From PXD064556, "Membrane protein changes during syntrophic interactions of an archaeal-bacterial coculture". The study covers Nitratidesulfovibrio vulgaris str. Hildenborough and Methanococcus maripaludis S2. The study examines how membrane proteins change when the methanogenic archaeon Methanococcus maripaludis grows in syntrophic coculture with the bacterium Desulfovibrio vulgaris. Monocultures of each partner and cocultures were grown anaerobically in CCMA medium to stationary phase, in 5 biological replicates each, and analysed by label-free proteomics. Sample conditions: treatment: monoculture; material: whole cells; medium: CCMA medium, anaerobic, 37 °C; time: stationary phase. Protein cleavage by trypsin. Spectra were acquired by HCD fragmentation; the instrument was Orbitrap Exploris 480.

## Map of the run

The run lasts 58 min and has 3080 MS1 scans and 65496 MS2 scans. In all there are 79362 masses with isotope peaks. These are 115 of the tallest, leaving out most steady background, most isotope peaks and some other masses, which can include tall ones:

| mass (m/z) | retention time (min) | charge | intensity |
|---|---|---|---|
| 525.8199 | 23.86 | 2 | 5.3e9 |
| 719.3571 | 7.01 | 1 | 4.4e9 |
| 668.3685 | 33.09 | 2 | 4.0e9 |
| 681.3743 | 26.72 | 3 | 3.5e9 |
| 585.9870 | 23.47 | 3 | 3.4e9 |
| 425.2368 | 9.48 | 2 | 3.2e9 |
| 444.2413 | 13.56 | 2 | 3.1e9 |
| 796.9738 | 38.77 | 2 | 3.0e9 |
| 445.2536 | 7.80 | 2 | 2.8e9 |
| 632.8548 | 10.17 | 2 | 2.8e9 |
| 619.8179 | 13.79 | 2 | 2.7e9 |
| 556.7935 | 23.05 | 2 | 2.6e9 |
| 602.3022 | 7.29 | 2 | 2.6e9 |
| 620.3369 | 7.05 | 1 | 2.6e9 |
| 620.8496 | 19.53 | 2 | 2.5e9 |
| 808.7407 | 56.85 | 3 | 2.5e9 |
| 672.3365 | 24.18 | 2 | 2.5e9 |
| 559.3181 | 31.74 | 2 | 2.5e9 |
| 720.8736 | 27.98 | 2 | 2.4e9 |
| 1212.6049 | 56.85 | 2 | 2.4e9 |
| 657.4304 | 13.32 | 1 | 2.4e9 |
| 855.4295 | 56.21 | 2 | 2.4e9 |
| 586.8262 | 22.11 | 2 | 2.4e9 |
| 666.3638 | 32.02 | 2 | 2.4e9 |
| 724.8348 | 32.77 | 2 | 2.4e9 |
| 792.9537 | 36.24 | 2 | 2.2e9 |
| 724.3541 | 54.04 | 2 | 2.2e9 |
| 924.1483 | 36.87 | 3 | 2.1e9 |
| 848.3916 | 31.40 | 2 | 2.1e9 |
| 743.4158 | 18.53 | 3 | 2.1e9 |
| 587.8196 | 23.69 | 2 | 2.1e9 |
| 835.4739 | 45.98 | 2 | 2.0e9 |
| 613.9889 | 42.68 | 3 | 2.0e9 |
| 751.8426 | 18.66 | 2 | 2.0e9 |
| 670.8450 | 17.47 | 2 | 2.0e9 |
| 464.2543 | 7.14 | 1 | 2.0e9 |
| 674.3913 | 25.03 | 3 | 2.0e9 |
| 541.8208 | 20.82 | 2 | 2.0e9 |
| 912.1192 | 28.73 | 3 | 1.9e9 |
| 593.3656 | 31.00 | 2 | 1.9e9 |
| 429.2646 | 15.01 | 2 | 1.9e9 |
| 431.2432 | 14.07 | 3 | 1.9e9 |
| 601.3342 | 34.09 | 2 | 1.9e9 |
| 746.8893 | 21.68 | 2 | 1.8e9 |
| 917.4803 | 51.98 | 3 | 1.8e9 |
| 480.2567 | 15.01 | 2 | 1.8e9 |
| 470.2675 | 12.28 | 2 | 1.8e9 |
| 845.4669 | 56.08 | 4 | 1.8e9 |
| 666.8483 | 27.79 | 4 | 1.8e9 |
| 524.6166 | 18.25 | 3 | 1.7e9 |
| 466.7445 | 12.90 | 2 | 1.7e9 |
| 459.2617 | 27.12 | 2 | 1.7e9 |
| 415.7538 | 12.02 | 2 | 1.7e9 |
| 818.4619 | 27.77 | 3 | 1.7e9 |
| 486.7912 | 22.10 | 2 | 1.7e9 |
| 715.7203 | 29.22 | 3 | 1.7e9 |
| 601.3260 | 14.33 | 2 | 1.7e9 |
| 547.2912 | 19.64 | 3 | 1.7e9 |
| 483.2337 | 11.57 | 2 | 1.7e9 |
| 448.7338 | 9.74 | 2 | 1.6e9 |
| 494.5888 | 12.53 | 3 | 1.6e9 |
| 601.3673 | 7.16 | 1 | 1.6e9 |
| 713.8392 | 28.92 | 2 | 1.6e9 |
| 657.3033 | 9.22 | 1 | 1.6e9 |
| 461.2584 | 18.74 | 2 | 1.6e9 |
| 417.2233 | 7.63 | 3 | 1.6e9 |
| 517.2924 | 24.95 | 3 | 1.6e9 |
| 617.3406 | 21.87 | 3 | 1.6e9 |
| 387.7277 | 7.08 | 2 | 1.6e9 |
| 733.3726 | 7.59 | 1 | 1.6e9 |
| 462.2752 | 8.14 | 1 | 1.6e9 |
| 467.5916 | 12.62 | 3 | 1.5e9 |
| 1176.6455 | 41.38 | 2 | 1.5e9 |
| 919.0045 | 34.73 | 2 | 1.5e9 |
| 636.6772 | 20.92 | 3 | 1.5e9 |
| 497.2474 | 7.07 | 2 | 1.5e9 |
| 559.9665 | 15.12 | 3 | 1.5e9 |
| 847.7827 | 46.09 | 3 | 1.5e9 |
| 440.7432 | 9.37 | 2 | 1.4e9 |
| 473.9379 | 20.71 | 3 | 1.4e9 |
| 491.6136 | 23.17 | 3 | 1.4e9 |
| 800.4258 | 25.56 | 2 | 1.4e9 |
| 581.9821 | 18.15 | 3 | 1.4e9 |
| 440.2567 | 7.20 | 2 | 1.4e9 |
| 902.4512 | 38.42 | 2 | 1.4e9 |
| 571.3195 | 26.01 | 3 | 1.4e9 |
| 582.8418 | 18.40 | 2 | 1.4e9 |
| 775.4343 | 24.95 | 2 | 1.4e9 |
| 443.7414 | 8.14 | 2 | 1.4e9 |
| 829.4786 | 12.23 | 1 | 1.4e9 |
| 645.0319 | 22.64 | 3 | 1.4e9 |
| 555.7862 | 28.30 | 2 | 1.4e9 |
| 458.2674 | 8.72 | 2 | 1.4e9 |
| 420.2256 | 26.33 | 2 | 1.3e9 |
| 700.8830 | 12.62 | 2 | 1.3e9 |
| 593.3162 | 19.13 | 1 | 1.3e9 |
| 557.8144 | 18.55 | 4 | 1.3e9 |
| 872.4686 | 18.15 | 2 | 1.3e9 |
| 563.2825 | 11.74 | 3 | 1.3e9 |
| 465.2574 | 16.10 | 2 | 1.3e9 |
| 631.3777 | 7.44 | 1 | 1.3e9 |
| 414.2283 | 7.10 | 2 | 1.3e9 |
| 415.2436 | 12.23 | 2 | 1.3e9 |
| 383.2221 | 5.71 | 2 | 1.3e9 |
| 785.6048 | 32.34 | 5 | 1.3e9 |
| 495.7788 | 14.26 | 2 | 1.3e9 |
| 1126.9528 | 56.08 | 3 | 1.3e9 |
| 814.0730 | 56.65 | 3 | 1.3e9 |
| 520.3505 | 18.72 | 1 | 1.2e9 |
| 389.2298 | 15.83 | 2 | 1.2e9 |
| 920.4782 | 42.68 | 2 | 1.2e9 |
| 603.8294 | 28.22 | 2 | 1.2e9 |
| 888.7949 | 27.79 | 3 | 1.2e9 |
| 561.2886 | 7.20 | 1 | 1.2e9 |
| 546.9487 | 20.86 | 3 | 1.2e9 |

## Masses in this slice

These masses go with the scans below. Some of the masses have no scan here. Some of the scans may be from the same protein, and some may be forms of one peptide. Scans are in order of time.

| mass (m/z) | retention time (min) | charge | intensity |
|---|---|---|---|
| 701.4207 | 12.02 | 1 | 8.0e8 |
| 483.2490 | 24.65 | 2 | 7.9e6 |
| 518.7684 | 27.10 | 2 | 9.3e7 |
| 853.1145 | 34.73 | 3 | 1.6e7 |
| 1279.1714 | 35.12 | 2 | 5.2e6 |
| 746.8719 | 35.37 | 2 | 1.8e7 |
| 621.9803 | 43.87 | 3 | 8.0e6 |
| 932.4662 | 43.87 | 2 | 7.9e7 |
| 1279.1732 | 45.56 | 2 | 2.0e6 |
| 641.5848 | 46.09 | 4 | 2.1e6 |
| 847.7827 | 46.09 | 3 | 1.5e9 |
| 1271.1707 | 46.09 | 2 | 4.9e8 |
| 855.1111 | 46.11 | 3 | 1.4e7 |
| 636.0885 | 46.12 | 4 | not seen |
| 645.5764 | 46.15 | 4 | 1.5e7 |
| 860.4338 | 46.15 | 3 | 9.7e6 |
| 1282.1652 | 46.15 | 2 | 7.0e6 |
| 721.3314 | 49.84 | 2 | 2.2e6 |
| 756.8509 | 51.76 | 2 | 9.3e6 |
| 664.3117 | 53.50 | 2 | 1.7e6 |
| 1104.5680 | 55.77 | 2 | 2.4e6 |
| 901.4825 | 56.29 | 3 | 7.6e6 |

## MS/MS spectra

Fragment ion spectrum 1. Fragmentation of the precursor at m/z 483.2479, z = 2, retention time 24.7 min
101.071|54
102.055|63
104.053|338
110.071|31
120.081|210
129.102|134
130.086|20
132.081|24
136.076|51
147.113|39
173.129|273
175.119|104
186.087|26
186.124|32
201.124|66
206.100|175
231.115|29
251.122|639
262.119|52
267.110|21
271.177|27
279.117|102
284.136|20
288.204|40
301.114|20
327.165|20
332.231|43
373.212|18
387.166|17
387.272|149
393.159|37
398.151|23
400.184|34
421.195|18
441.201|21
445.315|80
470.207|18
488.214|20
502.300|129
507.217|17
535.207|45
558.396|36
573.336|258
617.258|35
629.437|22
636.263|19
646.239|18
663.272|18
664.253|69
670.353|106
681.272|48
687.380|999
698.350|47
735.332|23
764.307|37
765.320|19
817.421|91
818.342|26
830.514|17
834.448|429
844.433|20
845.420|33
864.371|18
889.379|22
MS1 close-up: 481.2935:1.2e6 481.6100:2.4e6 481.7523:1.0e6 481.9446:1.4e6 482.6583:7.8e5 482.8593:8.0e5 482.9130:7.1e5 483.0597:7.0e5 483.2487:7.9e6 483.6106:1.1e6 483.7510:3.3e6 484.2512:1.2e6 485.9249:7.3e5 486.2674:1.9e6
Leading candidate: MFNADVIR (confidence 99%)
Ions assigned: 687.380 is y6, 251.122 is a2, 834.448 is y7, 104.053 is imm(M), 573.336 is y5, 120.081 is imm(F), 387.272 is y3, 502.300 is y4, 670.353 is y6-NH3, 175.119 is y1, 279.117 is b2, 817.421 is y7-NH3, 262.119 is int(FN), 288.204 is y2, 393.159 is b3, 400.184 is int(NADV), 271.177 is y2-NH3, 186.087 is int(NA), 301.114 is int(NAD)

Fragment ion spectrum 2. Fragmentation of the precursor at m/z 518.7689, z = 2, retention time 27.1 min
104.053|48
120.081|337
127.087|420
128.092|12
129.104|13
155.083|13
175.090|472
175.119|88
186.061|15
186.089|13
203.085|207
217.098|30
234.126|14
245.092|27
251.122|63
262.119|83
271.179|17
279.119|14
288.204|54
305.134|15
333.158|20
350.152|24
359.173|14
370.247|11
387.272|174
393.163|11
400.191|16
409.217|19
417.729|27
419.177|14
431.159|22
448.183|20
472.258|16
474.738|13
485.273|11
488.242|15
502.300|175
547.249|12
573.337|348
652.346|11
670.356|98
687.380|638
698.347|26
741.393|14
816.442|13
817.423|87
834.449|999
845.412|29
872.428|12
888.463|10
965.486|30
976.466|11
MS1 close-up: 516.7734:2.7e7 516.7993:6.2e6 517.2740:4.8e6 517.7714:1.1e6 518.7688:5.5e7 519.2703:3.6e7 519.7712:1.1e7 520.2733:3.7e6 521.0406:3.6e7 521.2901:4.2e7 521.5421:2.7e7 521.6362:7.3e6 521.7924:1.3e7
Compared with scan 1, the neutral mass is about 71.04 Da heavier. The peaks in common include that scan's y1, y2, y3, y4, y5, y6 and y7. Shifted by that mass: that scan's b2 to 350.152 (b3 here).
Leading candidate: AMFNADVIR (confidence 99%)
Ions assigned: 834.449 is y7, 687.380 is y6, 175.090 is a2, 573.337 is y5, 120.081 is imm(F), 203.085 is b2, 502.300 is y4, 387.272 is y3, 670.356 is y6-NH3, 175.119 is y1, 817.423 is y7-NH3, 262.119 is int(FN), 251.122 is int(MF-CO), 288.204 is y2, 104.053 is imm(M), 965.486 is y8, 417.729 is y7(2+), 350.152 is b3, 448.183 is int(FNAD), 333.158 is int(FNA), 409.217 is y7-NH3(2+), 271.179 is y2-NH3, 279.119 is int(MF), 234.126 is int(FN-CO), 186.089 is int(NA), 816.442 is y7-H2O, 474.738 is y8-NH3(2+), 485.273 is y4-NH3, 393.163 is int(MFN), 370.247 is y3-NH3

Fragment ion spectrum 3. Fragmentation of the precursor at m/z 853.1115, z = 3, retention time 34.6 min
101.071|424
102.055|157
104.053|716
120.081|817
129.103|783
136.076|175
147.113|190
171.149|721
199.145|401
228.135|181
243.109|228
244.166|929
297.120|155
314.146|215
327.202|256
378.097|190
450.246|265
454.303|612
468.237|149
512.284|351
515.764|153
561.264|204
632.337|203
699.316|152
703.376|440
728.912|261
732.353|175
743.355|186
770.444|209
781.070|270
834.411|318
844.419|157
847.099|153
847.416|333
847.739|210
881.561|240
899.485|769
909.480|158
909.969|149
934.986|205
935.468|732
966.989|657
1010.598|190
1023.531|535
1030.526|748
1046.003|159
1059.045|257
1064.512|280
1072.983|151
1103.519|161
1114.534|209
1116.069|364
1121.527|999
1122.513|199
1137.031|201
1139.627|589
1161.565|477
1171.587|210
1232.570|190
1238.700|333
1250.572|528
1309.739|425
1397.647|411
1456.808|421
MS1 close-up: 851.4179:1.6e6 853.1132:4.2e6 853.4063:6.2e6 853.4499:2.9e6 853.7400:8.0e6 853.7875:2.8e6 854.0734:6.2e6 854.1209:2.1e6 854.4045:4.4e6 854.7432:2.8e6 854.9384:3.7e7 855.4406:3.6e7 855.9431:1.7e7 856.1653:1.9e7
Leading candidate: VVQNAIDDM(ox)VFAVEEGKEIPLPK (confidence 99%)
Ions assigned: 244.166 is y2, 120.081 is imm(F), 129.103 is y1-H2O, 171.149 is a2, 104.053 is imm(M), 966.989 is y17(2+), 454.303 is y4, 1139.627 is y10, 1023.531 is y18(2+), 1309.739 is y12, 101.071 is imm(Q), 1456.808 is y13, 199.145 is b2, 1116.069 is y20(2+), 512.284 is b5, 1238.700 is y11, 728.912 is y13(2+), 1059.045 is y19(2+), 327.202 is b3, 243.109 is int(QN), 314.146 is int(QNA), 1171.587 is y21-NH3(2+), 934.986 is y17-CH4SO(2+), 378.097 is int(DDM(ox)), 147.113 is y1, 1010.598 is y9, 228.135 is int(VQ), 909.480 is y16(2+), 102.055 is imm(E)
Likely co-fragmented peptide: ATLKENLEMMFEGETMANNEKK/3 at m/z 853.41, with 632.337 is y5, 703.376 is y6, 770.444 is b7, 834.411 is y7, 899.485 is b8, 935.468 is y8, 1030.526 is b9, 1064.512 is y9, 1121.527 is y10, 1161.565 is b10, 1250.572 is y11, 1397.647 is y12

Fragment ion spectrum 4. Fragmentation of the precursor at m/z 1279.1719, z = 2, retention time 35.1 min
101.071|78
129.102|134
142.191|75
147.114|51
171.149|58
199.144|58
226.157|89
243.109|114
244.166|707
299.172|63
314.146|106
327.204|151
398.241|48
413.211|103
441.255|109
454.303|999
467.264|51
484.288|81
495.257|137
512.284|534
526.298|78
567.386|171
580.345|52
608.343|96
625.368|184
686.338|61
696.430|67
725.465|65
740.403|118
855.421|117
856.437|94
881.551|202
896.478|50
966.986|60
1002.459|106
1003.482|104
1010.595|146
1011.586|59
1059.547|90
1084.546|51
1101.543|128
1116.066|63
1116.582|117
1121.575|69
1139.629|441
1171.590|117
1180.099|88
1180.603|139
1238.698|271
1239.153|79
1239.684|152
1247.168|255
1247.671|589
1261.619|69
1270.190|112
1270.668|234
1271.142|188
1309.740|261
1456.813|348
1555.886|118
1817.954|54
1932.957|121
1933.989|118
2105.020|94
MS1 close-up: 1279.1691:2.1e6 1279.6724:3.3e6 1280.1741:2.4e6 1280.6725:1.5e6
The same neutral mass as scan 3, in a different charge state. The peaks in common include scan 3's y4, y9, y10, y11, y12, y13, y17(2+) and y20(2+).
Leading candidate: VVQNAIDDM(ox)VFAVEEGKEIPLPK (confidence 99%)
Ions assigned: 454.303 is y4, 244.166 is y2, 1247.671 is parent-CH4SO(2+) M+1, 512.284 is b5, 1139.629 is y10, 1456.813 is y13, 1238.698 is y11, 1309.740 is y12, 1247.168 is parent-CH4SO(2+), 1270.668 is parent-NH3(2+), 881.551 is y8, 625.368 is b6, 567.386 is y5, 327.204 is b3, 1010.595 is y9, 1180.603 is y21(2+) M+1, 495.257 is b5-NH3, 129.102 is y1-H2O, 1101.543 is b10, 1932.957 is y17, 740.403 is b7, 1555.886 is y14, 1171.590 is y21-NH3(2+), 855.421 is b8, 243.109 is int(QN), 1002.459 is b9, 314.146 is int(QNA), 608.343 is b6-NH3, 226.157 is y2-H2O, 1180.099 is y21(2+), 484.288 is a5, 101.071 is imm(Q), 696.430 is y6, 1116.066 is y20(2+), 299.172 is int(NAI), 966.986 is y17(2+), 199.144 is b2, 171.149 is a2, 1817.954 is y16, 147.114 is y1

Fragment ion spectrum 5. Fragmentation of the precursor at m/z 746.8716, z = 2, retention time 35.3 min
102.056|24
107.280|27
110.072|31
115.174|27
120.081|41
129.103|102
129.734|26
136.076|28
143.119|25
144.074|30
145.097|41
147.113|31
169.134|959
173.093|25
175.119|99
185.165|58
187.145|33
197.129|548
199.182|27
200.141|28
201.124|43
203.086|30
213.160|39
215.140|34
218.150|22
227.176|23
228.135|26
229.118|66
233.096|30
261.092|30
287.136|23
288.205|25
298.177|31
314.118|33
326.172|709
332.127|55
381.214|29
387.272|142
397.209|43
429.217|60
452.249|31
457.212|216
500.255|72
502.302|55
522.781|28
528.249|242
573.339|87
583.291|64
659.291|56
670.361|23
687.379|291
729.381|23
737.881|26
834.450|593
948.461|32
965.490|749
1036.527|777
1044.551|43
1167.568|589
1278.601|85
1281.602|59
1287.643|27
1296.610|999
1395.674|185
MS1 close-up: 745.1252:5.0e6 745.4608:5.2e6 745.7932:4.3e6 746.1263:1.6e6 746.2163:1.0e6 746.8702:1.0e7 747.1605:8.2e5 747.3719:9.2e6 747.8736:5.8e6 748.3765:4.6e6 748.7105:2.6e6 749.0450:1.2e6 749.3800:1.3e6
Compared with scan 2, this peptide measures about 456.21 Da heavier. Shared peaks include that scan's y1, y2, y3, y4, y5, y6, y7 and y8. Shifted by that mass: scan 2's b2 to 659.291 (b6 here).
Leading candidate: PVEMAMFNADVIR (confidence 99%)
Ions assigned: 1296.610 is y11, 169.134 is a2, 1036.527 is y9, 965.490 is y8, 326.172 is b3, 834.450 is y7, 1167.568 is y10, 197.129 is b2, 687.379 is y6, 528.249 is b5, 457.212 is b4, 1395.674 is y12, 387.272 is y3, 175.119 is y1, 573.339 is y5, 1278.601 is y11-H2O, 500.255 is a5, 229.118 is int(VE), 429.217 is a4, 185.165 is int(VI-CO), 659.291 is b6, 332.127 is int(EMA), 502.302 is y4, 201.124 is int(VE-CO), 120.081 is imm(F), 213.160 is int(VI), 314.118 is int(EMA-H2O), 948.461 is y8-NH3, 298.177 is a3, 261.092 is int(EM), 203.086 is int(MA), 233.096 is int(EM-CO), 288.205 is y2, 102.056 is imm(E)

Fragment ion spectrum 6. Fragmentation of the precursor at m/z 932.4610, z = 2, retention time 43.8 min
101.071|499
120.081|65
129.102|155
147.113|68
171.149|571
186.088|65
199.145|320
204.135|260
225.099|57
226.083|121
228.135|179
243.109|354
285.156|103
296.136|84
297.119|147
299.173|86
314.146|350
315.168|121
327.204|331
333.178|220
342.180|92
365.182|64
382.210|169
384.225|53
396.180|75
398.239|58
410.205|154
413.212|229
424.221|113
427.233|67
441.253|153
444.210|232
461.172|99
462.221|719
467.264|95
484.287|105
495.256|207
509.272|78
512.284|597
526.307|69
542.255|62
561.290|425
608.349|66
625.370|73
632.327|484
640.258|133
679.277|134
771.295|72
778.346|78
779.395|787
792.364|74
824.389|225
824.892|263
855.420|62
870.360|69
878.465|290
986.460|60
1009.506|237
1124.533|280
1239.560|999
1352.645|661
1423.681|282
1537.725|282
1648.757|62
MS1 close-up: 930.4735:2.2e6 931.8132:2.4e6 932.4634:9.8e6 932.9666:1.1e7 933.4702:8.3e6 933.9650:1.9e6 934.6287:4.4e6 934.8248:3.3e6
Compared with scan 3, this peptide measures about 693.41 Da lighter. Shared peaks include scan 3's b2, b3, b5 and y1.
Leading candidate: VVQNAIDDMVFAVEEGK (confidence 99%)
Ions assigned: 1239.560 is y11, 779.395 is y7, 462.221 is y4, 1352.645 is y12, 512.284 is b5, 171.149 is a2, 101.071 is imm(Q), 632.327 is y6, 561.290 is y5, 243.109 is int(QN), 314.146 is int(QNA), 327.204 is b3, 199.145 is b2, 878.465 is y8, 1423.681 is y13, 1537.725 is y14, 1124.533 is y10, 824.892 is y15-H2O(2+) M+1, 204.135 is y2, 1009.506 is y9, 444.210 is y4-H2O, 413.212 is int(VQNA), 824.389 is y15-H2O(2+), 333.178 is y3, 495.256 is b5-NH3, 228.135 is int(VQ), 129.102 is y1-H2O, 315.168 is y3-H2O, 424.221 is b4-NH3, 484.287 is a5, 461.172 is int(DDMV), 342.180 is int(VQN), 299.173 is int(NAI), 625.370 is b6, 147.113 is y1, 427.233 is int(QNAI), 120.081 is imm(F), 186.088 is int(NA), 855.420 is b8, 1648.757 is y15-NH3, 986.460 is b9

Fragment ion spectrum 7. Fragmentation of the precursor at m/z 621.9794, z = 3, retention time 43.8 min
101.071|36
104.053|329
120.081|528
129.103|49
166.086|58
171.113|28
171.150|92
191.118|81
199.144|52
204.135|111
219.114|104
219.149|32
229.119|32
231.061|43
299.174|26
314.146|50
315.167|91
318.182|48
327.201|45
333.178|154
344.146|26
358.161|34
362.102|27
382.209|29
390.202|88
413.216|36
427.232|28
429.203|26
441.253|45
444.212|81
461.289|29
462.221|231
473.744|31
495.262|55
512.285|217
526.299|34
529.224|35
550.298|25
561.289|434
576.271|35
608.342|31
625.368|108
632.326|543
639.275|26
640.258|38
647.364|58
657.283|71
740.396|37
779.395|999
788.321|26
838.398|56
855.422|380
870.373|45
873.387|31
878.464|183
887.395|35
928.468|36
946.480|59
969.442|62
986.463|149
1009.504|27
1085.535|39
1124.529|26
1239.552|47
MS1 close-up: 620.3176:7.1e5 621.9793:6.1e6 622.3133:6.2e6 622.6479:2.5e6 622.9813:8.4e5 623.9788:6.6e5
Same neutral mass as scan 6, in a different charge state and at about the same time. The peaks in common include scan 6's y4, y5, y6, y7, y8, y9, y10 and y11.
Leading candidate: VVQNAIDDMVFAVEEGK (confidence 99%)
Ions assigned: 779.395 is y7, 632.326 is y6, 120.081 is imm(F), 561.289 is y5, 855.422 is b8, 104.053 is imm(M), 462.221 is y4, 512.285 is b5, 878.464 is y8, 333.178 is y3, 986.463 is b9, 204.135 is y2, 625.368 is b6, 219.114 is int(FA), 171.150 is a2, 315.167 is y3-H2O, 390.202 is y7(2+), 444.212 is y4-H2O, 191.118 is int(FA-CO), 969.442 is b9-NH3, 838.398 is b8-NH3, 495.262 is b5-NH3, 199.144 is b2, 314.146 is int(QNA), 129.103 is y1-H2O, 318.182 is int(VFA), 1239.552 is y11, 327.201 is b3, 231.061 is int(DD), 1085.535 is b10, 740.396 is b7, 101.071 is imm(Q), 413.216 is int(VQNA), 358.161 is int(VEE), 229.119 is int(ID), 608.342 is b6-NH3, 171.113 is int(AV), 427.232 is int(QNAI), 362.102 is int(DDM), 1009.504 is y9, 299.174 is int(NAI), 344.146 is int(IDD), 1124.529 is y10

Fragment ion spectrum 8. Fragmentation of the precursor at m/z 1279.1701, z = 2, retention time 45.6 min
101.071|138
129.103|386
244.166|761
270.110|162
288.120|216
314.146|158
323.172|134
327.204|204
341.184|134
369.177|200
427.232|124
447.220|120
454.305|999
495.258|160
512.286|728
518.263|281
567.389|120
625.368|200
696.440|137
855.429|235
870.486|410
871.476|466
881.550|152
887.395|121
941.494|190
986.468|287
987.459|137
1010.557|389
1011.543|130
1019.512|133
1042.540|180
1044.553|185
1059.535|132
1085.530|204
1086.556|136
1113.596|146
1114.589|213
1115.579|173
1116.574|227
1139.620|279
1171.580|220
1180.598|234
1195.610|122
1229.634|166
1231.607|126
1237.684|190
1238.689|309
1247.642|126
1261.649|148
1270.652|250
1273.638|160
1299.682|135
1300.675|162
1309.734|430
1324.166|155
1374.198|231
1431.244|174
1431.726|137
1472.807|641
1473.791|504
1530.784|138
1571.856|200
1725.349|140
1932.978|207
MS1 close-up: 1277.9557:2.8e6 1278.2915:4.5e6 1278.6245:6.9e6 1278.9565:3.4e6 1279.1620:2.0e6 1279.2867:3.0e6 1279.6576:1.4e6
Same precursor as scan 4, but 10 min later. The peaks in common include that scan's y4, y5, y6, y8, y10, y11, y12 and y17.
Leading candidate: VVQNAIDDM(ox)VFAVEEGKEIPLPK (confidence 99%)
Ions assigned: 454.305 is y4, 244.166 is y2, 512.286 is b5, 1309.734 is y12, 129.103 is y1-H2O, 1238.689 is y11, 1139.620 is y10, 1270.652 is parent-NH3(2+), 855.429 is b8, 1171.580 is y21-NH3(2+), 1932.978 is y17, 327.204 is b3, 625.368 is b6, 1229.634 is y22(2+), 495.258 is b5-NH3, 314.146 is int(QNA), 881.550 is y8, 101.071 is imm(Q), 987.459 is b18-NH3(2+), 696.440 is y6, 427.232 is int(QNAI), 567.389 is y5
Likely co-fragmented peptide: EGTVEDGSAQITVSASAESDEIKDLWATAPAAIAGQDK/3 at m/z 1277.96, with 288.120 is b3, 447.220 is y4, 518.263 is y5, 1113.596 is y12, 1299.682 is y13

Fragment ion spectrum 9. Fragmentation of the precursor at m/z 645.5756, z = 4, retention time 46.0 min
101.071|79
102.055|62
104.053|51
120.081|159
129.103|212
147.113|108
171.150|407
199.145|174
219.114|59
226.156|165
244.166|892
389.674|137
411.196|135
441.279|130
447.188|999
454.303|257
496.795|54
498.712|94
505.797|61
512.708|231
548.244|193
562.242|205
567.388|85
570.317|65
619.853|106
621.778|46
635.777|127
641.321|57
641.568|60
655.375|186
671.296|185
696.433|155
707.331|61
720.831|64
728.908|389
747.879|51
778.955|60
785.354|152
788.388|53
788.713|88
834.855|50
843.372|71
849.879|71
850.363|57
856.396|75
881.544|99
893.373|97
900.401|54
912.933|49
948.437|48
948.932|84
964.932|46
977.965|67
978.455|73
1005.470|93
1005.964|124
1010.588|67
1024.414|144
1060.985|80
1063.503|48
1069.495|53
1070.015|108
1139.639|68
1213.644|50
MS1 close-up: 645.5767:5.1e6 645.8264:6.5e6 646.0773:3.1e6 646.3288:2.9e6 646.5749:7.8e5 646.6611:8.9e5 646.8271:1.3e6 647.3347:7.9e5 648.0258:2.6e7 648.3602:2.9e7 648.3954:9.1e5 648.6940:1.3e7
Compared with scan 4, the neutral mass is about 21.94 Da heavier. Shared peaks include scan 4's y1, y2, y4, y5, y6, y8, y9 and y10. Moved by the same mass, divided by the ion's charge: scan 4's b9 to 1024.414, y17(2+) to 977.965.
Leading candidate: VVQNAIDDMVFAVEEGKEIPLPK, carrying a calcium ion in place of two protons (+37.947 Da) at an undetermined site (confidence 90%)
Ions assigned: 244.166 is y2, 171.150 is a2, 728.908 is y13(2+), 454.303 is y4, 129.103 is y1-H2O, 655.375 is y12(2+), 199.145 is b2, 226.156 is y2-H2O, 120.081 is imm(F), 696.433 is y6, 1024.414 is b9, 441.279 is y8(2+), 147.113 is y1, 1070.015 is y19(2+), 619.853 is y11(2+), 881.544 is y8, 893.373 is b8, 567.388 is y5, 101.071 is imm(Q), 1139.639 is y10, 1010.588 is y9, 977.965 is y17(2+), 570.317 is y10(2+), 102.055 is imm(E), 505.797 is y9(2+), 641.568 is parent-NH3(4+) M+1, 219.114 is int(FA), 641.321 is parent-NH3(4+), 496.795 is y9-H2O(2+), 104.053 is imm(M), 1063.503 is b19(2+)

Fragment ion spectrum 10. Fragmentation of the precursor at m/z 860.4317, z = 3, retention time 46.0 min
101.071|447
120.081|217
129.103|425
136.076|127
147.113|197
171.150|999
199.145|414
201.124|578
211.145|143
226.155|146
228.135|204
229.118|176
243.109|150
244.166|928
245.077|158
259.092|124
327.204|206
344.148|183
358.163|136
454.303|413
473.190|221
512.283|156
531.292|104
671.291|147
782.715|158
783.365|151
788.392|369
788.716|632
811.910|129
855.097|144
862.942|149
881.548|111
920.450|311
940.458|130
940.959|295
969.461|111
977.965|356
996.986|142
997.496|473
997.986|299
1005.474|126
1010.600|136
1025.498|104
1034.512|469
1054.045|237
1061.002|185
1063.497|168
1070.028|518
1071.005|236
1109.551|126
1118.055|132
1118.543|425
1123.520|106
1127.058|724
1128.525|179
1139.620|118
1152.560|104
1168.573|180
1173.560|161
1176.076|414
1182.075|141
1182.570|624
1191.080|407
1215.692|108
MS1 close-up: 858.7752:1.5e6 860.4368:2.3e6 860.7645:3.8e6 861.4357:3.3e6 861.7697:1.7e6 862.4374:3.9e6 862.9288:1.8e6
Same neutral mass as scan 9, in a different charge state and at about the same time. A modification may sit on another residue here, which would move the fragments between the two sites. The peaks in common include that scan's b19(2+), y1, y2, y4, y8, y9, y17(2+) and y19(2+).
Leading candidate: VVQNAIDDMVFAVEEGKEIPLPK with a calcium ion in place of two protons (+37.947 Da); the site is not settled (confidence 90%)
Ions assigned: 171.150 is a2, 244.166 is y2, 1127.058 is y20(2+), 1182.570 is y21-NH3(2+), 201.124 is int(ID-CO), 1070.028 is y19(2+), 1034.512 is y18(2+), 101.071 is imm(Q), 1118.543 is y20-NH3(2+), 129.103 is y1-H2O, 199.145 is b2, 454.303 is y4, 1191.080 is y21(2+), 977.965 is y17(2+), 920.450 is y16(2+), 120.081 is imm(F), 327.204 is b3, 228.135 is int(VQ), 147.113 is y1, 1168.573 is b21(2+), 229.118 is int(ID), 1063.497 is b19(2+), 512.283 is b5, 243.109 is int(QN), 226.155 is y2-H2O, 211.145 is int(IP), 1182.075 is y21-H2O(2+), 1010.600 is y9, 358.163 is int(VEE), 1118.055 is y20-H2O(2+), 259.092 is int(EE), 881.548 is y8, 969.461 is y17-NH3(2+), 1025.498 is y18-H2O(2+)

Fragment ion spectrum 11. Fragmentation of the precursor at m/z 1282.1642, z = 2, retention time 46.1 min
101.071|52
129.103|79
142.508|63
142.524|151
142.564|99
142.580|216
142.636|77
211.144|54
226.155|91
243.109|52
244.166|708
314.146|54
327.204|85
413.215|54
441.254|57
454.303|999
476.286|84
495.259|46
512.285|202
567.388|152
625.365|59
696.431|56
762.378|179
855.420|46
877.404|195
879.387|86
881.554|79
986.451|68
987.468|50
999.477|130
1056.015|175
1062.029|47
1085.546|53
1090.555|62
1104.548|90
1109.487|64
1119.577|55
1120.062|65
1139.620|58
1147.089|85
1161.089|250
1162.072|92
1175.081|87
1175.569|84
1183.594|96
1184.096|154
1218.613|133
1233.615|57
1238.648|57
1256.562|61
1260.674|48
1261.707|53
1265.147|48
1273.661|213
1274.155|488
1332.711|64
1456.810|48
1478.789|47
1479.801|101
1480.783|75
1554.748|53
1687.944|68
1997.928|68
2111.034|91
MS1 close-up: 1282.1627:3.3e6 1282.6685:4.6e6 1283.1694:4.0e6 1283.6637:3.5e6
Against scan 4, the neutral mass is about 5.98 Da heavier. Recurring here: that scan's b5, b6, b8, y2, y4, y5, y6 and y8.
Leading candidate: VVQNAIDDMVFAVEEGKEIPLPK with a sodium ion in place of a proton (+21.982 Da) (unlocalised) (confidence 90%)
Ions assigned: 454.303 is y4, 244.166 is y2, 1274.155 is parent-NH3(2+) M+1, 1273.661 is parent-NH3(2+), 512.285 is b5, 567.388 is y5, 226.155 is y2-H2O, 327.204 is b3, 881.554 is y8, 129.103 is y1-H2O, 986.451 is b9, 625.365 is b6, 441.254 is b4, 696.431 is y6, 314.146 is int(QNA), 413.215 is int(VQNA), 1085.546 is b10, 101.071 is imm(Q), 1260.674 is y11, 1478.789 is y13, 1062.029 is y19(2+), 495.259 is b5-NH3, 855.420 is b8

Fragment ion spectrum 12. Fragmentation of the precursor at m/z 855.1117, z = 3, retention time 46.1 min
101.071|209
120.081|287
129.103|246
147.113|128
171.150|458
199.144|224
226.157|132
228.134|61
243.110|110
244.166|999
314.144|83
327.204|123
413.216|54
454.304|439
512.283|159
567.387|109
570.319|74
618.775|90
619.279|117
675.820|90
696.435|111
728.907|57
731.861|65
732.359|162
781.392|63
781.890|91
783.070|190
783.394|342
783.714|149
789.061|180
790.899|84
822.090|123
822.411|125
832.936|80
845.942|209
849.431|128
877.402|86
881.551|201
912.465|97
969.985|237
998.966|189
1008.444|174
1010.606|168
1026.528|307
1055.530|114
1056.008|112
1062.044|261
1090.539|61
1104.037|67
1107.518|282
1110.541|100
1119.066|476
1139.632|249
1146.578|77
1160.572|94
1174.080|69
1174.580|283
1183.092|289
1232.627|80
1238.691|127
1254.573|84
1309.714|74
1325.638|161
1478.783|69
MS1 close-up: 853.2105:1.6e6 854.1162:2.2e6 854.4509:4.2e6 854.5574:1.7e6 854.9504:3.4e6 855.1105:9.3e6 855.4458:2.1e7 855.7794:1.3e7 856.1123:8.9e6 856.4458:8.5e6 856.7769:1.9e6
The same neutral mass as scan 11, in a different charge state and at about the same time. A modification may sit on another residue here, which would move the fragments between the two sites. Recurring here: scan 11's b3, b5, y2, y4, y5, y6, y8 and y19(2+).
Leading candidate: VVQNAIDDMVFAVEEGKEIPLPK + a sodium ion in place of a proton (+21.982 Da) (site open) (confidence 90%)
Ions assigned: 244.166 is y2, 1119.066 is y20(2+), 171.150 is a2, 454.304 is y4, 1026.528 is y18(2+), 1183.092 is y21(2+), 120.081 is imm(F), 1174.580 is y21-NH3(2+), 1107.518 is b10, 1062.044 is y19(2+), 1139.632 is y10, 129.103 is y1-H2O, 969.985 is y17(2+), 199.144 is b2, 101.071 is imm(Q), 881.551 is y8, 998.966 is b18(2+), 789.061 is y21(3+), 1008.444 is b9, 1010.606 is y9, 1325.638 is b12, 512.283 is b5, 226.157 is y2-H2O, 849.431 is parent-NH3(3+), 147.113 is y1, 1238.691 is y11, 822.090 is y22(3+), 327.204 is b3, 1055.530 is b19(2+), 696.435 is y6, 243.110 is int(QN), 567.387 is y5, 1110.541 is y20-NH3(2+), 912.465 is y16(2+), 1160.572 is b21(2+), 877.402 is b8, 1254.573 is b11, 314.144 is int(QNA), 1232.627 is y22(2+), 570.319 is y10(2+), 1174.080 is y21-H2O(2+), 1104.037 is b20(2+), 228.134 is int(VQ), 728.907 is y13(2+), 413.216 is int(VQNA)

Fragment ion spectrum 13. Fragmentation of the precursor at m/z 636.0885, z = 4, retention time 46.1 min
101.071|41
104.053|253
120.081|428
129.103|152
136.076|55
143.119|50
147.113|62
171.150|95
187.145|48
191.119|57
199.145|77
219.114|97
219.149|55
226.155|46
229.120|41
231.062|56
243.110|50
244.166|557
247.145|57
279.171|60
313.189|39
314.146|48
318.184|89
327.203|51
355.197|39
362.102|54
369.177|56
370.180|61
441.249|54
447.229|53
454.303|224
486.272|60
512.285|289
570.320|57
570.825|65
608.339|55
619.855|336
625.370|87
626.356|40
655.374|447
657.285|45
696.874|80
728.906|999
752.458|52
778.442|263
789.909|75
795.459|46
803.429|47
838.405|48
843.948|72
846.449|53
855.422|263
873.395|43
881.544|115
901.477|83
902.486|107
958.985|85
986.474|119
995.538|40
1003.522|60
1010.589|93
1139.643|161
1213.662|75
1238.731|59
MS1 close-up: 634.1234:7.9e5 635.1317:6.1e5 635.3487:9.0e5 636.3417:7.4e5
Relative to scan 3, this peptide measures about 15.99 Da lighter. Shared peaks include scan 3's b3, b5, y1, y2, y4, y9, y10 and y13(2+). Moved by the same mass, divided by the ion's charge: that scan's y16(2+) to 901.477, y17(2+) to 958.985.
Leading candidate: VVQNAIDDMVFAVEEGKEIPLPK (confidence 99%)
Ions assigned: 728.906 is y13(2+), 244.166 is y2, 655.374 is y12(2+), 120.081 is imm(F), 619.855 is y11(2+), 512.285 is b5, 778.442 is y14(2+), 855.422 is b8, 104.053 is imm(M), 454.303 is y4, 1139.643 is y10, 129.103 is y1-H2O, 986.474 is b9, 881.544 is y8, 219.114 is int(FA), 171.150 is a2, 1010.589 is y9, 318.184 is int(VFA), 625.370 is b6, 958.985 is y17(2+), 901.477 is y16(2+), 199.145 is b2, 570.825 is y10(2+) M+1, 147.113 is y1, 486.272 is y13(3+), 191.119 is int(FA-CO), 247.145 is int(VF), 570.320 is y10(2+), 231.062 is int(DD), 608.339 is b6-NH3, 219.149 is int(VF-CO), 441.249 is b4, 362.102 is int(DDM), 327.203 is b3, 243.110 is int(QN), 314.146 is int(QNA), 838.405 is b8-NH3, 226.155 is y2-H2O, 229.120 is int(ID), 101.071 is imm(Q)

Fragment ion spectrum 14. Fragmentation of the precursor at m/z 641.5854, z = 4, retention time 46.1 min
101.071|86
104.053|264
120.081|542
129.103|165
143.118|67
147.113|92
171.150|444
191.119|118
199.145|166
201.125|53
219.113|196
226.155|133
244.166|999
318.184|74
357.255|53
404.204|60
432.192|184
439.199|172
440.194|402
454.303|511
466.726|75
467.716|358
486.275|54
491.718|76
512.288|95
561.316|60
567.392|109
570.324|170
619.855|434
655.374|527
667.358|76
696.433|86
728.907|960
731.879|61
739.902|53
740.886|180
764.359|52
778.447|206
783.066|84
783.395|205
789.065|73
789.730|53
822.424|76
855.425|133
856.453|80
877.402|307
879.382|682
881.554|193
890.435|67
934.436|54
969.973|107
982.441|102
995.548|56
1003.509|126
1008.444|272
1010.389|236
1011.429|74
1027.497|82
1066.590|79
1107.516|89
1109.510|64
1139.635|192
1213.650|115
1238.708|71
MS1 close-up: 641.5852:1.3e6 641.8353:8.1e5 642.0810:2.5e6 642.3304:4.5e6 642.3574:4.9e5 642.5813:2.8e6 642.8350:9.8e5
Same neutral mass as scan 12, in a different charge state and at about the same time. A modification may sit on another residue here, which would move the fragments between the two sites. The peaks in common include scan 12's y6, y8, y10, y10(2+), y11, y13(2+), y17(2+) and y21(3+).
Leading candidate: VVQNAIDDMVFAVEEGKEIPLPK with a sodium ion in place of a proton (+21.982 Da); the site is not settled (confidence 90%)
Ions assigned: 244.166 is y2, 728.907 is y13(2+), 120.081 is imm(F), 655.374 is y12(2+), 454.303 is y4, 171.150 is a2, 619.855 is y11(2+), 877.402 is b8, 1008.444 is b9, 104.053 is imm(M), 778.447 is y14(2+), 219.113 is int(FA), 881.554 is y8, 1139.635 is y10, 570.324 is y10(2+), 199.145 is b2, 129.103 is y1-H2O, 226.155 is y2-H2O, 191.119 is int(FA-CO), 567.392 is y5, 969.973 is y17(2+), 512.288 is b5, 147.113 is y1, 1107.516 is b10, 696.433 is y6, 101.071 is imm(Q), 318.184 is int(VFA), 789.065 is y21(3+), 1238.708 is y11, 561.316 is y10-H2O(2+), 486.275 is y13(3+), 357.255 is y3

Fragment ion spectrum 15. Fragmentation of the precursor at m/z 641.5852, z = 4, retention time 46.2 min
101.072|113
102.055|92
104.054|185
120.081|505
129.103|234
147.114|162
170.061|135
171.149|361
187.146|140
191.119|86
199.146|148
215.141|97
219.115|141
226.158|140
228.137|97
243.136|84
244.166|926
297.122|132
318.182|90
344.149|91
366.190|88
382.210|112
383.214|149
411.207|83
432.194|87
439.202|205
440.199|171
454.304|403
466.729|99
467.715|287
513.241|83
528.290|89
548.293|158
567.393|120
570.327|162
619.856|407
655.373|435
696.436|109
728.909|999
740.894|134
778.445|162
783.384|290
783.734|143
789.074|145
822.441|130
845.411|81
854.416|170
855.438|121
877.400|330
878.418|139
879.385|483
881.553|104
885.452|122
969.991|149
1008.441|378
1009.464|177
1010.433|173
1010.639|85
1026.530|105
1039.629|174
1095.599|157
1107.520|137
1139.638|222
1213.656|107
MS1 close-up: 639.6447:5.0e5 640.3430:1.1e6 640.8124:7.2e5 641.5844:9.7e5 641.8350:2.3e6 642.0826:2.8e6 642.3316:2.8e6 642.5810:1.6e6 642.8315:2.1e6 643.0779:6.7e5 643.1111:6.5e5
The same precursor as scan 14 and at about the same time. The peaks in common include that scan's y10, y10(2+), y11(2+), y12(2+), y13(2+), y14(2+), y17(2+) and y21(3+).
Leading candidate: VVQNAIDDMVFAVEEGKEIPLPK with a sodium ion in place of a proton (+21.982 Da); the site is not settled (confidence 90%)
Ions assigned: 728.909 is y13(2+), 244.166 is y2, 120.081 is imm(F), 655.373 is y12(2+), 619.856 is y11(2+), 454.304 is y4, 1008.441 is b9, 171.149 is a2, 877.400 is b8, 129.103 is y1-H2O, 1139.638 is y10, 104.054 is imm(M), 778.445 is y14(2+), 570.327 is y10(2+), 147.114 is y1, 969.991 is y17(2+), 199.146 is b2, 789.074 is y21(3+), 219.115 is int(FA), 226.158 is y2-H2O, 1107.520 is b10, 567.393 is y5, 101.072 is imm(Q), 696.436 is y6, 1026.530 is y18(2+), 881.553 is y8, 215.141 is int(EI-CO), 228.137 is int(VQ), 102.055 is imm(E), 318.182 is int(VFA), 191.119 is int(FA-CO), 243.136 is int(EI)

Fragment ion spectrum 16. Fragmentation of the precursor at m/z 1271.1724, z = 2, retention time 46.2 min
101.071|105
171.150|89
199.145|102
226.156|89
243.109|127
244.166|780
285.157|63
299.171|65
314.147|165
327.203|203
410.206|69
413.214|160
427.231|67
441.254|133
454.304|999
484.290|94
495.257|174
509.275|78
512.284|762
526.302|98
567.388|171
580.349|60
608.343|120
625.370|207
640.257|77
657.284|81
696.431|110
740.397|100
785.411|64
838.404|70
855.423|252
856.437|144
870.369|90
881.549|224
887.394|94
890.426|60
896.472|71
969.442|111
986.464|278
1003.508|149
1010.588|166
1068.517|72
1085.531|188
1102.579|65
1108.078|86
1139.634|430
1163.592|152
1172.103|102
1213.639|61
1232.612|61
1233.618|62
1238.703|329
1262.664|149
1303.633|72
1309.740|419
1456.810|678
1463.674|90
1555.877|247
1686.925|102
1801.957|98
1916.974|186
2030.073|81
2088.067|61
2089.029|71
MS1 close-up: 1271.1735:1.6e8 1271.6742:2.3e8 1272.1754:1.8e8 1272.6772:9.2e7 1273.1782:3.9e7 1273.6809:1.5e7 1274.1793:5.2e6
Same neutral mass as scan 13, at another charge and at about the same time. The peaks in common include that scan's b6, b8, b9, y2, y4, y8, y9 and y10.
Leading candidate: VVQNAIDDMVFAVEEGKEIPLPK (confidence 99%)
Ions assigned: 454.304 is y4, 244.166 is y2, 512.284 is b5, 1456.810 is y13, 1139.634 is y10, 1309.740 is y12, 1238.703 is y11, 986.464 is b9, 855.423 is b8, 1555.877 is y14, 881.549 is y8, 625.370 is b6, 327.203 is b3, 1085.531 is b10, 1916.974 is y17, 495.257 is b5-NH3, 567.388 is y5, 1010.588 is y9, 314.147 is int(QNA), 413.214 is int(VQNA), 1163.592 is y21-NH3(2+), 1262.664 is parent-NH3(2+), 243.109 is int(QN), 608.343 is b6-NH3, 969.442 is b9-NH3, 696.431 is y6, 101.071 is imm(Q), 1172.103 is y21(2+), 199.145 is b2, 1686.925 is y15, 740.397 is b7, 1801.957 is y16, 484.290 is a5, 226.156 is y2-H2O, 171.150 is a2, 1108.078 is y20(2+), 2030.073 is y18, 1303.633 is b12, 838.404 is b8-NH3, 427.231 is int(QNAI), 299.171 is int(NAI), 1233.618 is b11 M+1, 1232.612 is b11

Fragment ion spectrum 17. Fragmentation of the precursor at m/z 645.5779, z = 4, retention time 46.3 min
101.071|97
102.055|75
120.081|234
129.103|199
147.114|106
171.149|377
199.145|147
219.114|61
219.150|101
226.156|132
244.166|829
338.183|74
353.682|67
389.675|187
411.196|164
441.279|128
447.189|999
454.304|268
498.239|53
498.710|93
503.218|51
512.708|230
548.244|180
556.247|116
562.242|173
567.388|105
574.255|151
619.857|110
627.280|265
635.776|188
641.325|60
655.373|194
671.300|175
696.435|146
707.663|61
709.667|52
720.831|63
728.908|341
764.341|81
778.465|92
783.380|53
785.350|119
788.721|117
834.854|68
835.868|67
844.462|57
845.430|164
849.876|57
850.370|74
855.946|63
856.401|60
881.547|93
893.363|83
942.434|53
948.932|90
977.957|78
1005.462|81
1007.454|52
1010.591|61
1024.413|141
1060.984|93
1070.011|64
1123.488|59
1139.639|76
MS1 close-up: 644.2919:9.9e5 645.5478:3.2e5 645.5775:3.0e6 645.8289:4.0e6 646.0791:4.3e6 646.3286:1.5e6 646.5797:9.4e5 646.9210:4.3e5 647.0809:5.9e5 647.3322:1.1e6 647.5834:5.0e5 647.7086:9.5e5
Relative to scan 16, this peptide measures about 37.95 Da heavier. Shared peaks include that scan's b2, y2, y4, y5, y6, y8, y9 and y10. Moved by the same mass: that scan's b9 to 1024.413, b10 to 1123.488.
Leading candidate: VVQNAIDDMVFAVEEGKEIPLPK with a potassium ion in place of a proton (+37.956 Da); the site is not settled (confidence 90%)
Ions assigned: 244.166 is y2, 171.149 is a2, 728.908 is y13(2+), 454.304 is y4, 120.081 is imm(F), 129.103 is y1-H2O, 655.373 is y12(2+), 199.145 is b2, 696.435 is y6, 1024.413 is b9, 226.156 is y2-H2O, 441.279 is y8(2+), 619.857 is y11(2+), 147.114 is y1, 567.388 is y5, 101.071 is imm(Q), 881.547 is y8, 977.957 is y17(2+), 1139.639 is y10, 102.055 is imm(E), 1010.591 is y9, 219.114 is int(FA), 641.325 is parent-NH3(4+), 1123.488 is b10, 942.434 is b17(2+)

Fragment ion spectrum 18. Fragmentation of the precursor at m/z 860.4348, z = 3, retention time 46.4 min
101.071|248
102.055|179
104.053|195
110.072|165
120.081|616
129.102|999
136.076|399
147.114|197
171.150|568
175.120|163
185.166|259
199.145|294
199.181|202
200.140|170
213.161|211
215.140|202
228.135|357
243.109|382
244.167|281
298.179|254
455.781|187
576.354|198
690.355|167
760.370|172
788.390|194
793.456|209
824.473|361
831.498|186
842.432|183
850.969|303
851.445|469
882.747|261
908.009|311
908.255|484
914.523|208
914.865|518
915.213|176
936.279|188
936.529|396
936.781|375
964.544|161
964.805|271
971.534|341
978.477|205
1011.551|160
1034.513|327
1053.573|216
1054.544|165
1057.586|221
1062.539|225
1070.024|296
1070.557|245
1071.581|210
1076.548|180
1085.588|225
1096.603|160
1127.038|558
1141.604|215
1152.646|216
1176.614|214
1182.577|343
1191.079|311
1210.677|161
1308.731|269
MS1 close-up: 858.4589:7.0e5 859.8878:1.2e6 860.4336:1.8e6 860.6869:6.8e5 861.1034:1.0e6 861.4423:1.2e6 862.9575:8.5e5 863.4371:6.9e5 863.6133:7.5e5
Leading candidate: VVQNAIDDMVFAVEEGKEIPLPK with a potassium ion in place of a proton (+37.956 Da); the site is not settled (confidence 40%)
Ions assigned: 129.102 is y1-H2O, 120.081 is imm(F), 171.150 is a2, 1127.038 is y20(2+), 1182.577 is y21-NH3(2+), 1034.513 is y18(2+), 1191.079 is y21(2+), 1070.024 is y19(2+), 199.145 is b2, 244.167 is y2, 101.071 is imm(Q), 147.114 is y1, 104.053 is imm(M), 102.055 is imm(E)

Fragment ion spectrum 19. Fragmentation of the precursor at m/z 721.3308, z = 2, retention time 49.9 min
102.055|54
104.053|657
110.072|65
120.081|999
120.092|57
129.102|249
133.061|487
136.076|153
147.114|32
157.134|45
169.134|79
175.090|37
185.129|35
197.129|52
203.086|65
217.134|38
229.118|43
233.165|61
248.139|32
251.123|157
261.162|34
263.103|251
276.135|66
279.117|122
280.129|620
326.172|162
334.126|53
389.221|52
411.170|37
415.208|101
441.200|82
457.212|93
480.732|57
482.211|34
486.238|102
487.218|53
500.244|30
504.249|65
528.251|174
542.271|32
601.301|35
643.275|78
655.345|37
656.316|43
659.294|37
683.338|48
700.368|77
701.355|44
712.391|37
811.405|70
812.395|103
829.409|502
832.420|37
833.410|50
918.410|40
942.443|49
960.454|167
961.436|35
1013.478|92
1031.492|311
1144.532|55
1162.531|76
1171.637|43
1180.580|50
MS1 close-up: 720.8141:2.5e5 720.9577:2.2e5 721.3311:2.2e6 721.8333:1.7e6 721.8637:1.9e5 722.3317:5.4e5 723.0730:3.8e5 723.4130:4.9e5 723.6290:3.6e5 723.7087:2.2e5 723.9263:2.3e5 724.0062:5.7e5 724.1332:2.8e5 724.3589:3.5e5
Leading candidate: QFLDPVEMAMFN (confidence 99%)
Ions assigned: 120.081 is imm(F), 104.053 is imm(M), 280.129 is y2, 829.409 is b7, 133.061 is y1, 1031.492 is b9, 263.103 is y2-NH3, 528.251 is int(PVEMA), 960.454 is b8, 326.172 is int(LDP), 251.123 is int(MF-CO), 279.117 is int(MF), 812.395 is b7-NH3, 486.238 is b4-H2O, 457.212 is int(PVEM), 1013.478 is b9-H2O, 441.200 is int(DPVE), 169.134 is int(PV-CO), 700.368 is b6, 1162.531 is b10, 811.405 is b7-H2O, 276.135 is b2, 203.086 is int(MA), 504.249 is b4, 233.165 is int(FL-CO), 1144.532 is b10-H2O, 102.055 is imm(E), 487.218 is b4-NH3, 334.126 is int(MAM), 389.221 is b3, 197.129 is int(PV), 942.443 is b8-H2O, 683.338 is b6-NH3, 229.118 is int(LD), 175.090 is int(MA-CO), 411.170 is y3, 659.294 is int(PVEMAM), 601.301 is b5, 261.162 is int(FL), 482.211 is y4, 248.139 is a2

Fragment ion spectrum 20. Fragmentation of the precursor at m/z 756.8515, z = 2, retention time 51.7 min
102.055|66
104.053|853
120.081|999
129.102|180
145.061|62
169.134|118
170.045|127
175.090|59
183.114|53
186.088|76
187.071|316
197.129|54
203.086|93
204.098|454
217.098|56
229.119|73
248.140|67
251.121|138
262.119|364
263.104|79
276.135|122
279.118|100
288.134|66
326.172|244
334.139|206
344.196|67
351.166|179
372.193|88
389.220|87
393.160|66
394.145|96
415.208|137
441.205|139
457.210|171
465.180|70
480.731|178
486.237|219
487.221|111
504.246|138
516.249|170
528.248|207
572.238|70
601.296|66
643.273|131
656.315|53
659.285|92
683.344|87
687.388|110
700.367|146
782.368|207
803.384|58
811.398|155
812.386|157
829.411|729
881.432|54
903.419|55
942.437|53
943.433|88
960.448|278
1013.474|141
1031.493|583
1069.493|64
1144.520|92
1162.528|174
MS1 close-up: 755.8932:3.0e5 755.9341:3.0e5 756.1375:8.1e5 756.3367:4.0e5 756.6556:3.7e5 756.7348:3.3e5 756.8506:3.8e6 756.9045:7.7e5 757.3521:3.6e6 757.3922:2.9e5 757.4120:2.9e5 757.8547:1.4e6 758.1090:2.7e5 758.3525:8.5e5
Against scan 19, this peptide measures about 71.04 Da heavier. Shared peaks include scan 19's b3, b4, b5, b6, b7, b8, b9 and b10. Moved by the same mass: scan 19's y1 to 204.098 (y2 here), y2 to 351.166 (y3 here).
Leading candidate: QFLDPVEMAMFNA (confidence 99%)
Ions assigned: 120.081 is imm(F), 104.053 is imm(M), 829.411 is b7, 1031.493 is b9, 204.098 is y2, 262.119 is int(FN), 187.071 is y2-NH3, 960.448 is b8, 326.172 is int(LDP), 486.237 is b4-H2O, 528.248 is int(PVEMA), 334.139 is y3-NH3, 351.166 is y3, 1162.528 is b10, 457.210 is int(PVEM), 812.386 is b7-NH3, 811.398 is b7-H2O, 700.367 is b6, 1013.474 is b9-H2O, 504.246 is b4, 251.121 is int(MF-CO), 276.135 is b2, 169.134 is int(PV-CO), 487.221 is b4-NH3, 279.118 is int(MF), 203.086 is int(MA), 1144.520 is b10-H2O, 659.285 is int(PVEMAM), 943.433 is b8-NH3, 372.193 is b3-NH3, 389.220 is b3, 683.344 is b6-NH3, 186.088 is y2-H2O, 229.119 is int(LD), 465.180 is y4-NH3, 248.140 is a2, 601.296 is b5, 393.160 is int(MFN), 102.055 is imm(E), 175.090 is int(MA-CO), 197.129 is int(PV), 942.437 is b8-H2O

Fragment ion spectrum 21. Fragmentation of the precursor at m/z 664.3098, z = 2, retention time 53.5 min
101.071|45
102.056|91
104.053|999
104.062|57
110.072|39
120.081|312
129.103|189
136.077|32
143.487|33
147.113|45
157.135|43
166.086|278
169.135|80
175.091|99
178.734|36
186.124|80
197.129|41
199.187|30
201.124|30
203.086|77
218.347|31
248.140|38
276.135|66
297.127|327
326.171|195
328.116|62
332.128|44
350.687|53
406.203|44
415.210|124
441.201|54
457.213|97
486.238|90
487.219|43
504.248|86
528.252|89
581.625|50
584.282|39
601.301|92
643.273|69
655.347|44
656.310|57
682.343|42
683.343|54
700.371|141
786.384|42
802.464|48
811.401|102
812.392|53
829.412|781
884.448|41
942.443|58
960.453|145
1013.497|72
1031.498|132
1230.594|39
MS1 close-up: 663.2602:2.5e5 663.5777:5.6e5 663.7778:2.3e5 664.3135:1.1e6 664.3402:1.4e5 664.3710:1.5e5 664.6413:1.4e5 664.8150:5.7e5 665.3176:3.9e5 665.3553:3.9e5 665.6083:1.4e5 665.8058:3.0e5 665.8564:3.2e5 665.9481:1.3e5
Relative to scan 19, the neutral mass is about 114.04 Da lighter. The peaks in common include that scan's b2, b4, b5, b6, b7, b8 and b9. Moved by the same mass: that scan's y2 to 166.086 (y1 here), y3 to 297.127 (y2 here).
Leading candidate: QFLDPVEMAMF (confidence 99%)
Ions assigned: 104.053 is imm(M), 829.412 is b7, 297.127 is y2, 120.081 is imm(F), 166.086 is y1, 326.171 is int(LDP), 960.453 is b8, 700.371 is b6, 1031.498 is b9, 811.401 is b7-H2O, 175.091 is int(MA-CO), 457.213 is int(PVEM), 601.301 is b5, 102.056 is imm(E), 486.238 is b4-H2O, 528.252 is int(PVEMA), 504.248 is b4, 169.135 is int(PV-CO), 203.086 is int(MA), 276.135 is b2, 942.443 is b8-H2O, 683.343 is b6-NH3, 441.201 is int(DPVE), 812.392 is b7-NH3, 101.071 is a1, 332.128 is int(EMA), 487.219 is b4-NH3, 197.129 is int(PV), 584.282 is b5-NH3, 248.140 is a2

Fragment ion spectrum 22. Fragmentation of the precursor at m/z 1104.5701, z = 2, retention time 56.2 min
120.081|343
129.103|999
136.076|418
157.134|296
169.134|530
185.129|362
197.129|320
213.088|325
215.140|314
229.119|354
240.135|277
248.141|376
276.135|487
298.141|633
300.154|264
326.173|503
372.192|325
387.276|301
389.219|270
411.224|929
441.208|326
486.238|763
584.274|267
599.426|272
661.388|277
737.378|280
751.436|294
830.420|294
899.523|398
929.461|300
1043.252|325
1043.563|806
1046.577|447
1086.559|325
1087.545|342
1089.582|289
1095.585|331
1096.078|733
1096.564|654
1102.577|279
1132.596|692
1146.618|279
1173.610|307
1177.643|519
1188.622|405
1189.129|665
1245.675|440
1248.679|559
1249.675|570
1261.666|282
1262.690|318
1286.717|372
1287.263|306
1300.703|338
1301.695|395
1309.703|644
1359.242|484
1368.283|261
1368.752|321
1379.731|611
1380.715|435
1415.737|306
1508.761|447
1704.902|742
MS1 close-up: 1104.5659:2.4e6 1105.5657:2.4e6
Compared with scan 19, this peptide measures about 766.48 Da heavier. Recurring here: scan 19's b2 and b3. Moved by the same mass: that scan's y3 to 1177.643 (y10 here), y4 to 1248.679 (y11 here).
Leading candidate: QFLDPVEMAMFNADVIRVL (confidence 99%)
Ions assigned: 486.238 is b4-H2O, 1379.731 is y12, 1249.675 is y11 M+1, 1248.679 is y11, 1177.643 is y10, 326.173 is int(LDP), 276.135 is b2, 1508.761 is y13, 248.141 is a2, 120.081 is imm(F), 372.192 is b3-NH3, 387.276 is y3, 599.426 is y5, 389.219 is b3, 584.274 is b5-NH3

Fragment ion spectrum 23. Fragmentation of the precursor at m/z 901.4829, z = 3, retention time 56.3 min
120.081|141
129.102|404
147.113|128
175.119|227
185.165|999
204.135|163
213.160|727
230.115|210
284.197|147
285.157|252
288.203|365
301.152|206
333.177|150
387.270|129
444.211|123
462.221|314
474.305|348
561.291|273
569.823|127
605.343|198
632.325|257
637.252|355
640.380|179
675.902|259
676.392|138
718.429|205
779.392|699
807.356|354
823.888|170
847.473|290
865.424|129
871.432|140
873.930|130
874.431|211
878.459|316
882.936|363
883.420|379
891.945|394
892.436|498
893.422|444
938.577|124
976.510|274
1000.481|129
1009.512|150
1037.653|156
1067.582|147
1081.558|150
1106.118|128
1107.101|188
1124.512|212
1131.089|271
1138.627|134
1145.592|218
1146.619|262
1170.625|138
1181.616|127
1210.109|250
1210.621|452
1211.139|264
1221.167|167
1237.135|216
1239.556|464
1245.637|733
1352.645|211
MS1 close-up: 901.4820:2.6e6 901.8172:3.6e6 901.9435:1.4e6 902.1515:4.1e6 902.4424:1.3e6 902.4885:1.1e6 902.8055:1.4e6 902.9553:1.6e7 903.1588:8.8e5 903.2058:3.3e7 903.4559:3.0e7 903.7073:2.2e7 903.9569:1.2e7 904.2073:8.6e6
Relative to scan 7, the neutral mass is about 838.51 Da heavier. Recurring here: that scan's y4, y5, y6, y7, y8, y9, y10 and y11. Moved by the same mass: scan 7's b2 to 1037.653 (b11 here).
Leading candidate: VLAGTGALRVVQNAIDDMVFAVEEGK (confidence 99%)
Ions assigned: 185.165 is a2, 1245.637 is y24(2+), 213.160 is b2, 779.392 is y7, 1239.556 is y11, 129.102 is y1-H2O, 882.936 is y16(2+), 878.459 is y8, 462.221 is y4, 847.473 is b17(2+), 561.291 is y5, 1131.089 is y21(2+), 675.902 is b14(2+), 632.325 is y6, 1210.109 is y23(2+), 1237.135 is y24-NH3(2+), 1124.512 is y10, 1352.645 is y12, 874.431 is y16-NH3(2+), 230.115 is int(AGT), 640.380 is b13(2+), 204.135 is y2, 1037.653 is b11, 333.177 is y3, 1009.512 is y9, 284.197 is b3, 120.081 is imm(F), 873.930 is y16-H2O(2+), 147.113 is y1, 1181.616 is y22(2+), 938.577 is b10, 444.211 is y4-H2O

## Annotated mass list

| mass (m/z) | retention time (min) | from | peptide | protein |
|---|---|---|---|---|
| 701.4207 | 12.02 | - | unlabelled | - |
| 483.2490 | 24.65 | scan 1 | MFNADVIR | mtd |
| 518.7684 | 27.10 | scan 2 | AMFNADVIR | mtd |
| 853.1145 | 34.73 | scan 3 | VVQNAIDDM(ox)VFAVEEGKEIPLPK | mtd |
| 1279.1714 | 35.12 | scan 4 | VVQNAIDDM(ox)VFAVEEGKEIPLPK | mtd |
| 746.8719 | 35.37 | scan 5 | PVEMAMFNADVIR | mtd |
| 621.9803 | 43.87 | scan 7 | VVQNAIDDMVFAVEEGK | mtd |
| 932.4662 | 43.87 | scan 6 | VVQNAIDDMVFAVEEGK | mtd |
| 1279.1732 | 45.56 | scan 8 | VVQNAIDDM(ox)VFAVEEGKEIPLPK | mtd |
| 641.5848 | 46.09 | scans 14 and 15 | VVQNAIDDMVFAVEEGKEIPLPK plus a sodium ion in place of a proton (+21.982 Da), site not determined | mtd |
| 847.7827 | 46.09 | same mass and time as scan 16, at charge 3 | VVQNAIDDMVFAVEEGKEIPLPK | mtd |
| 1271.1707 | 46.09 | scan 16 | VVQNAIDDMVFAVEEGKEIPLPK | mtd |
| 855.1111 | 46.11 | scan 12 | VVQNAIDDMVFAVEEGKEIPLPK, carrying a sodium ion in place of a proton (+21.982 Da) at an undetermined site | mtd |
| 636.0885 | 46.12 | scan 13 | VVQNAIDDMVFAVEEGKEIPLPK | mtd |
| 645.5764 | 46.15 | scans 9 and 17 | VVQNAIDDMVFAVEEGKEIPLPK with a calcium ion in place of two protons (+37.947 Da) (unlocalised) | mtd |
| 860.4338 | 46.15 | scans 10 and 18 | VVQNAIDDMVFAVEEGKEIPLPK + a calcium ion in place of two protons (+37.947 Da) (site open) | mtd |
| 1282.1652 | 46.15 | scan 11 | VVQNAIDDMVFAVEEGKEIPLPK, carrying a sodium ion in place of a proton (+21.982 Da) at an undetermined site | mtd |
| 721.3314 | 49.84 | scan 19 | QFLDPVEMAMFN | mtd |
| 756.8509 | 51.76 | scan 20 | QFLDPVEMAMFNA | mtd |
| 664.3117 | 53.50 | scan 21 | QFLDPVEMAMF | mtd |
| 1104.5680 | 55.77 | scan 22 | QFLDPVEMAMFNADVIRVL | mtd |
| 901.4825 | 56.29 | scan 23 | VLAGTGALRVVQNAIDDMVFAVEEGK | mtd |

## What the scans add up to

- Scans 1, 2, 3, 4, 5, 6, 7, 8, 9, 10, 11, 12, 13, 14, 15, 16, 17, 19, 20, 21, 22 and 23: 10 peptides of F420-dependent methylenetetrahydromethanopterin dehydrogenase (mtd, Q6M099). These scans cover residues 126-174 of its 277 residues. Scan 18 may belong here too.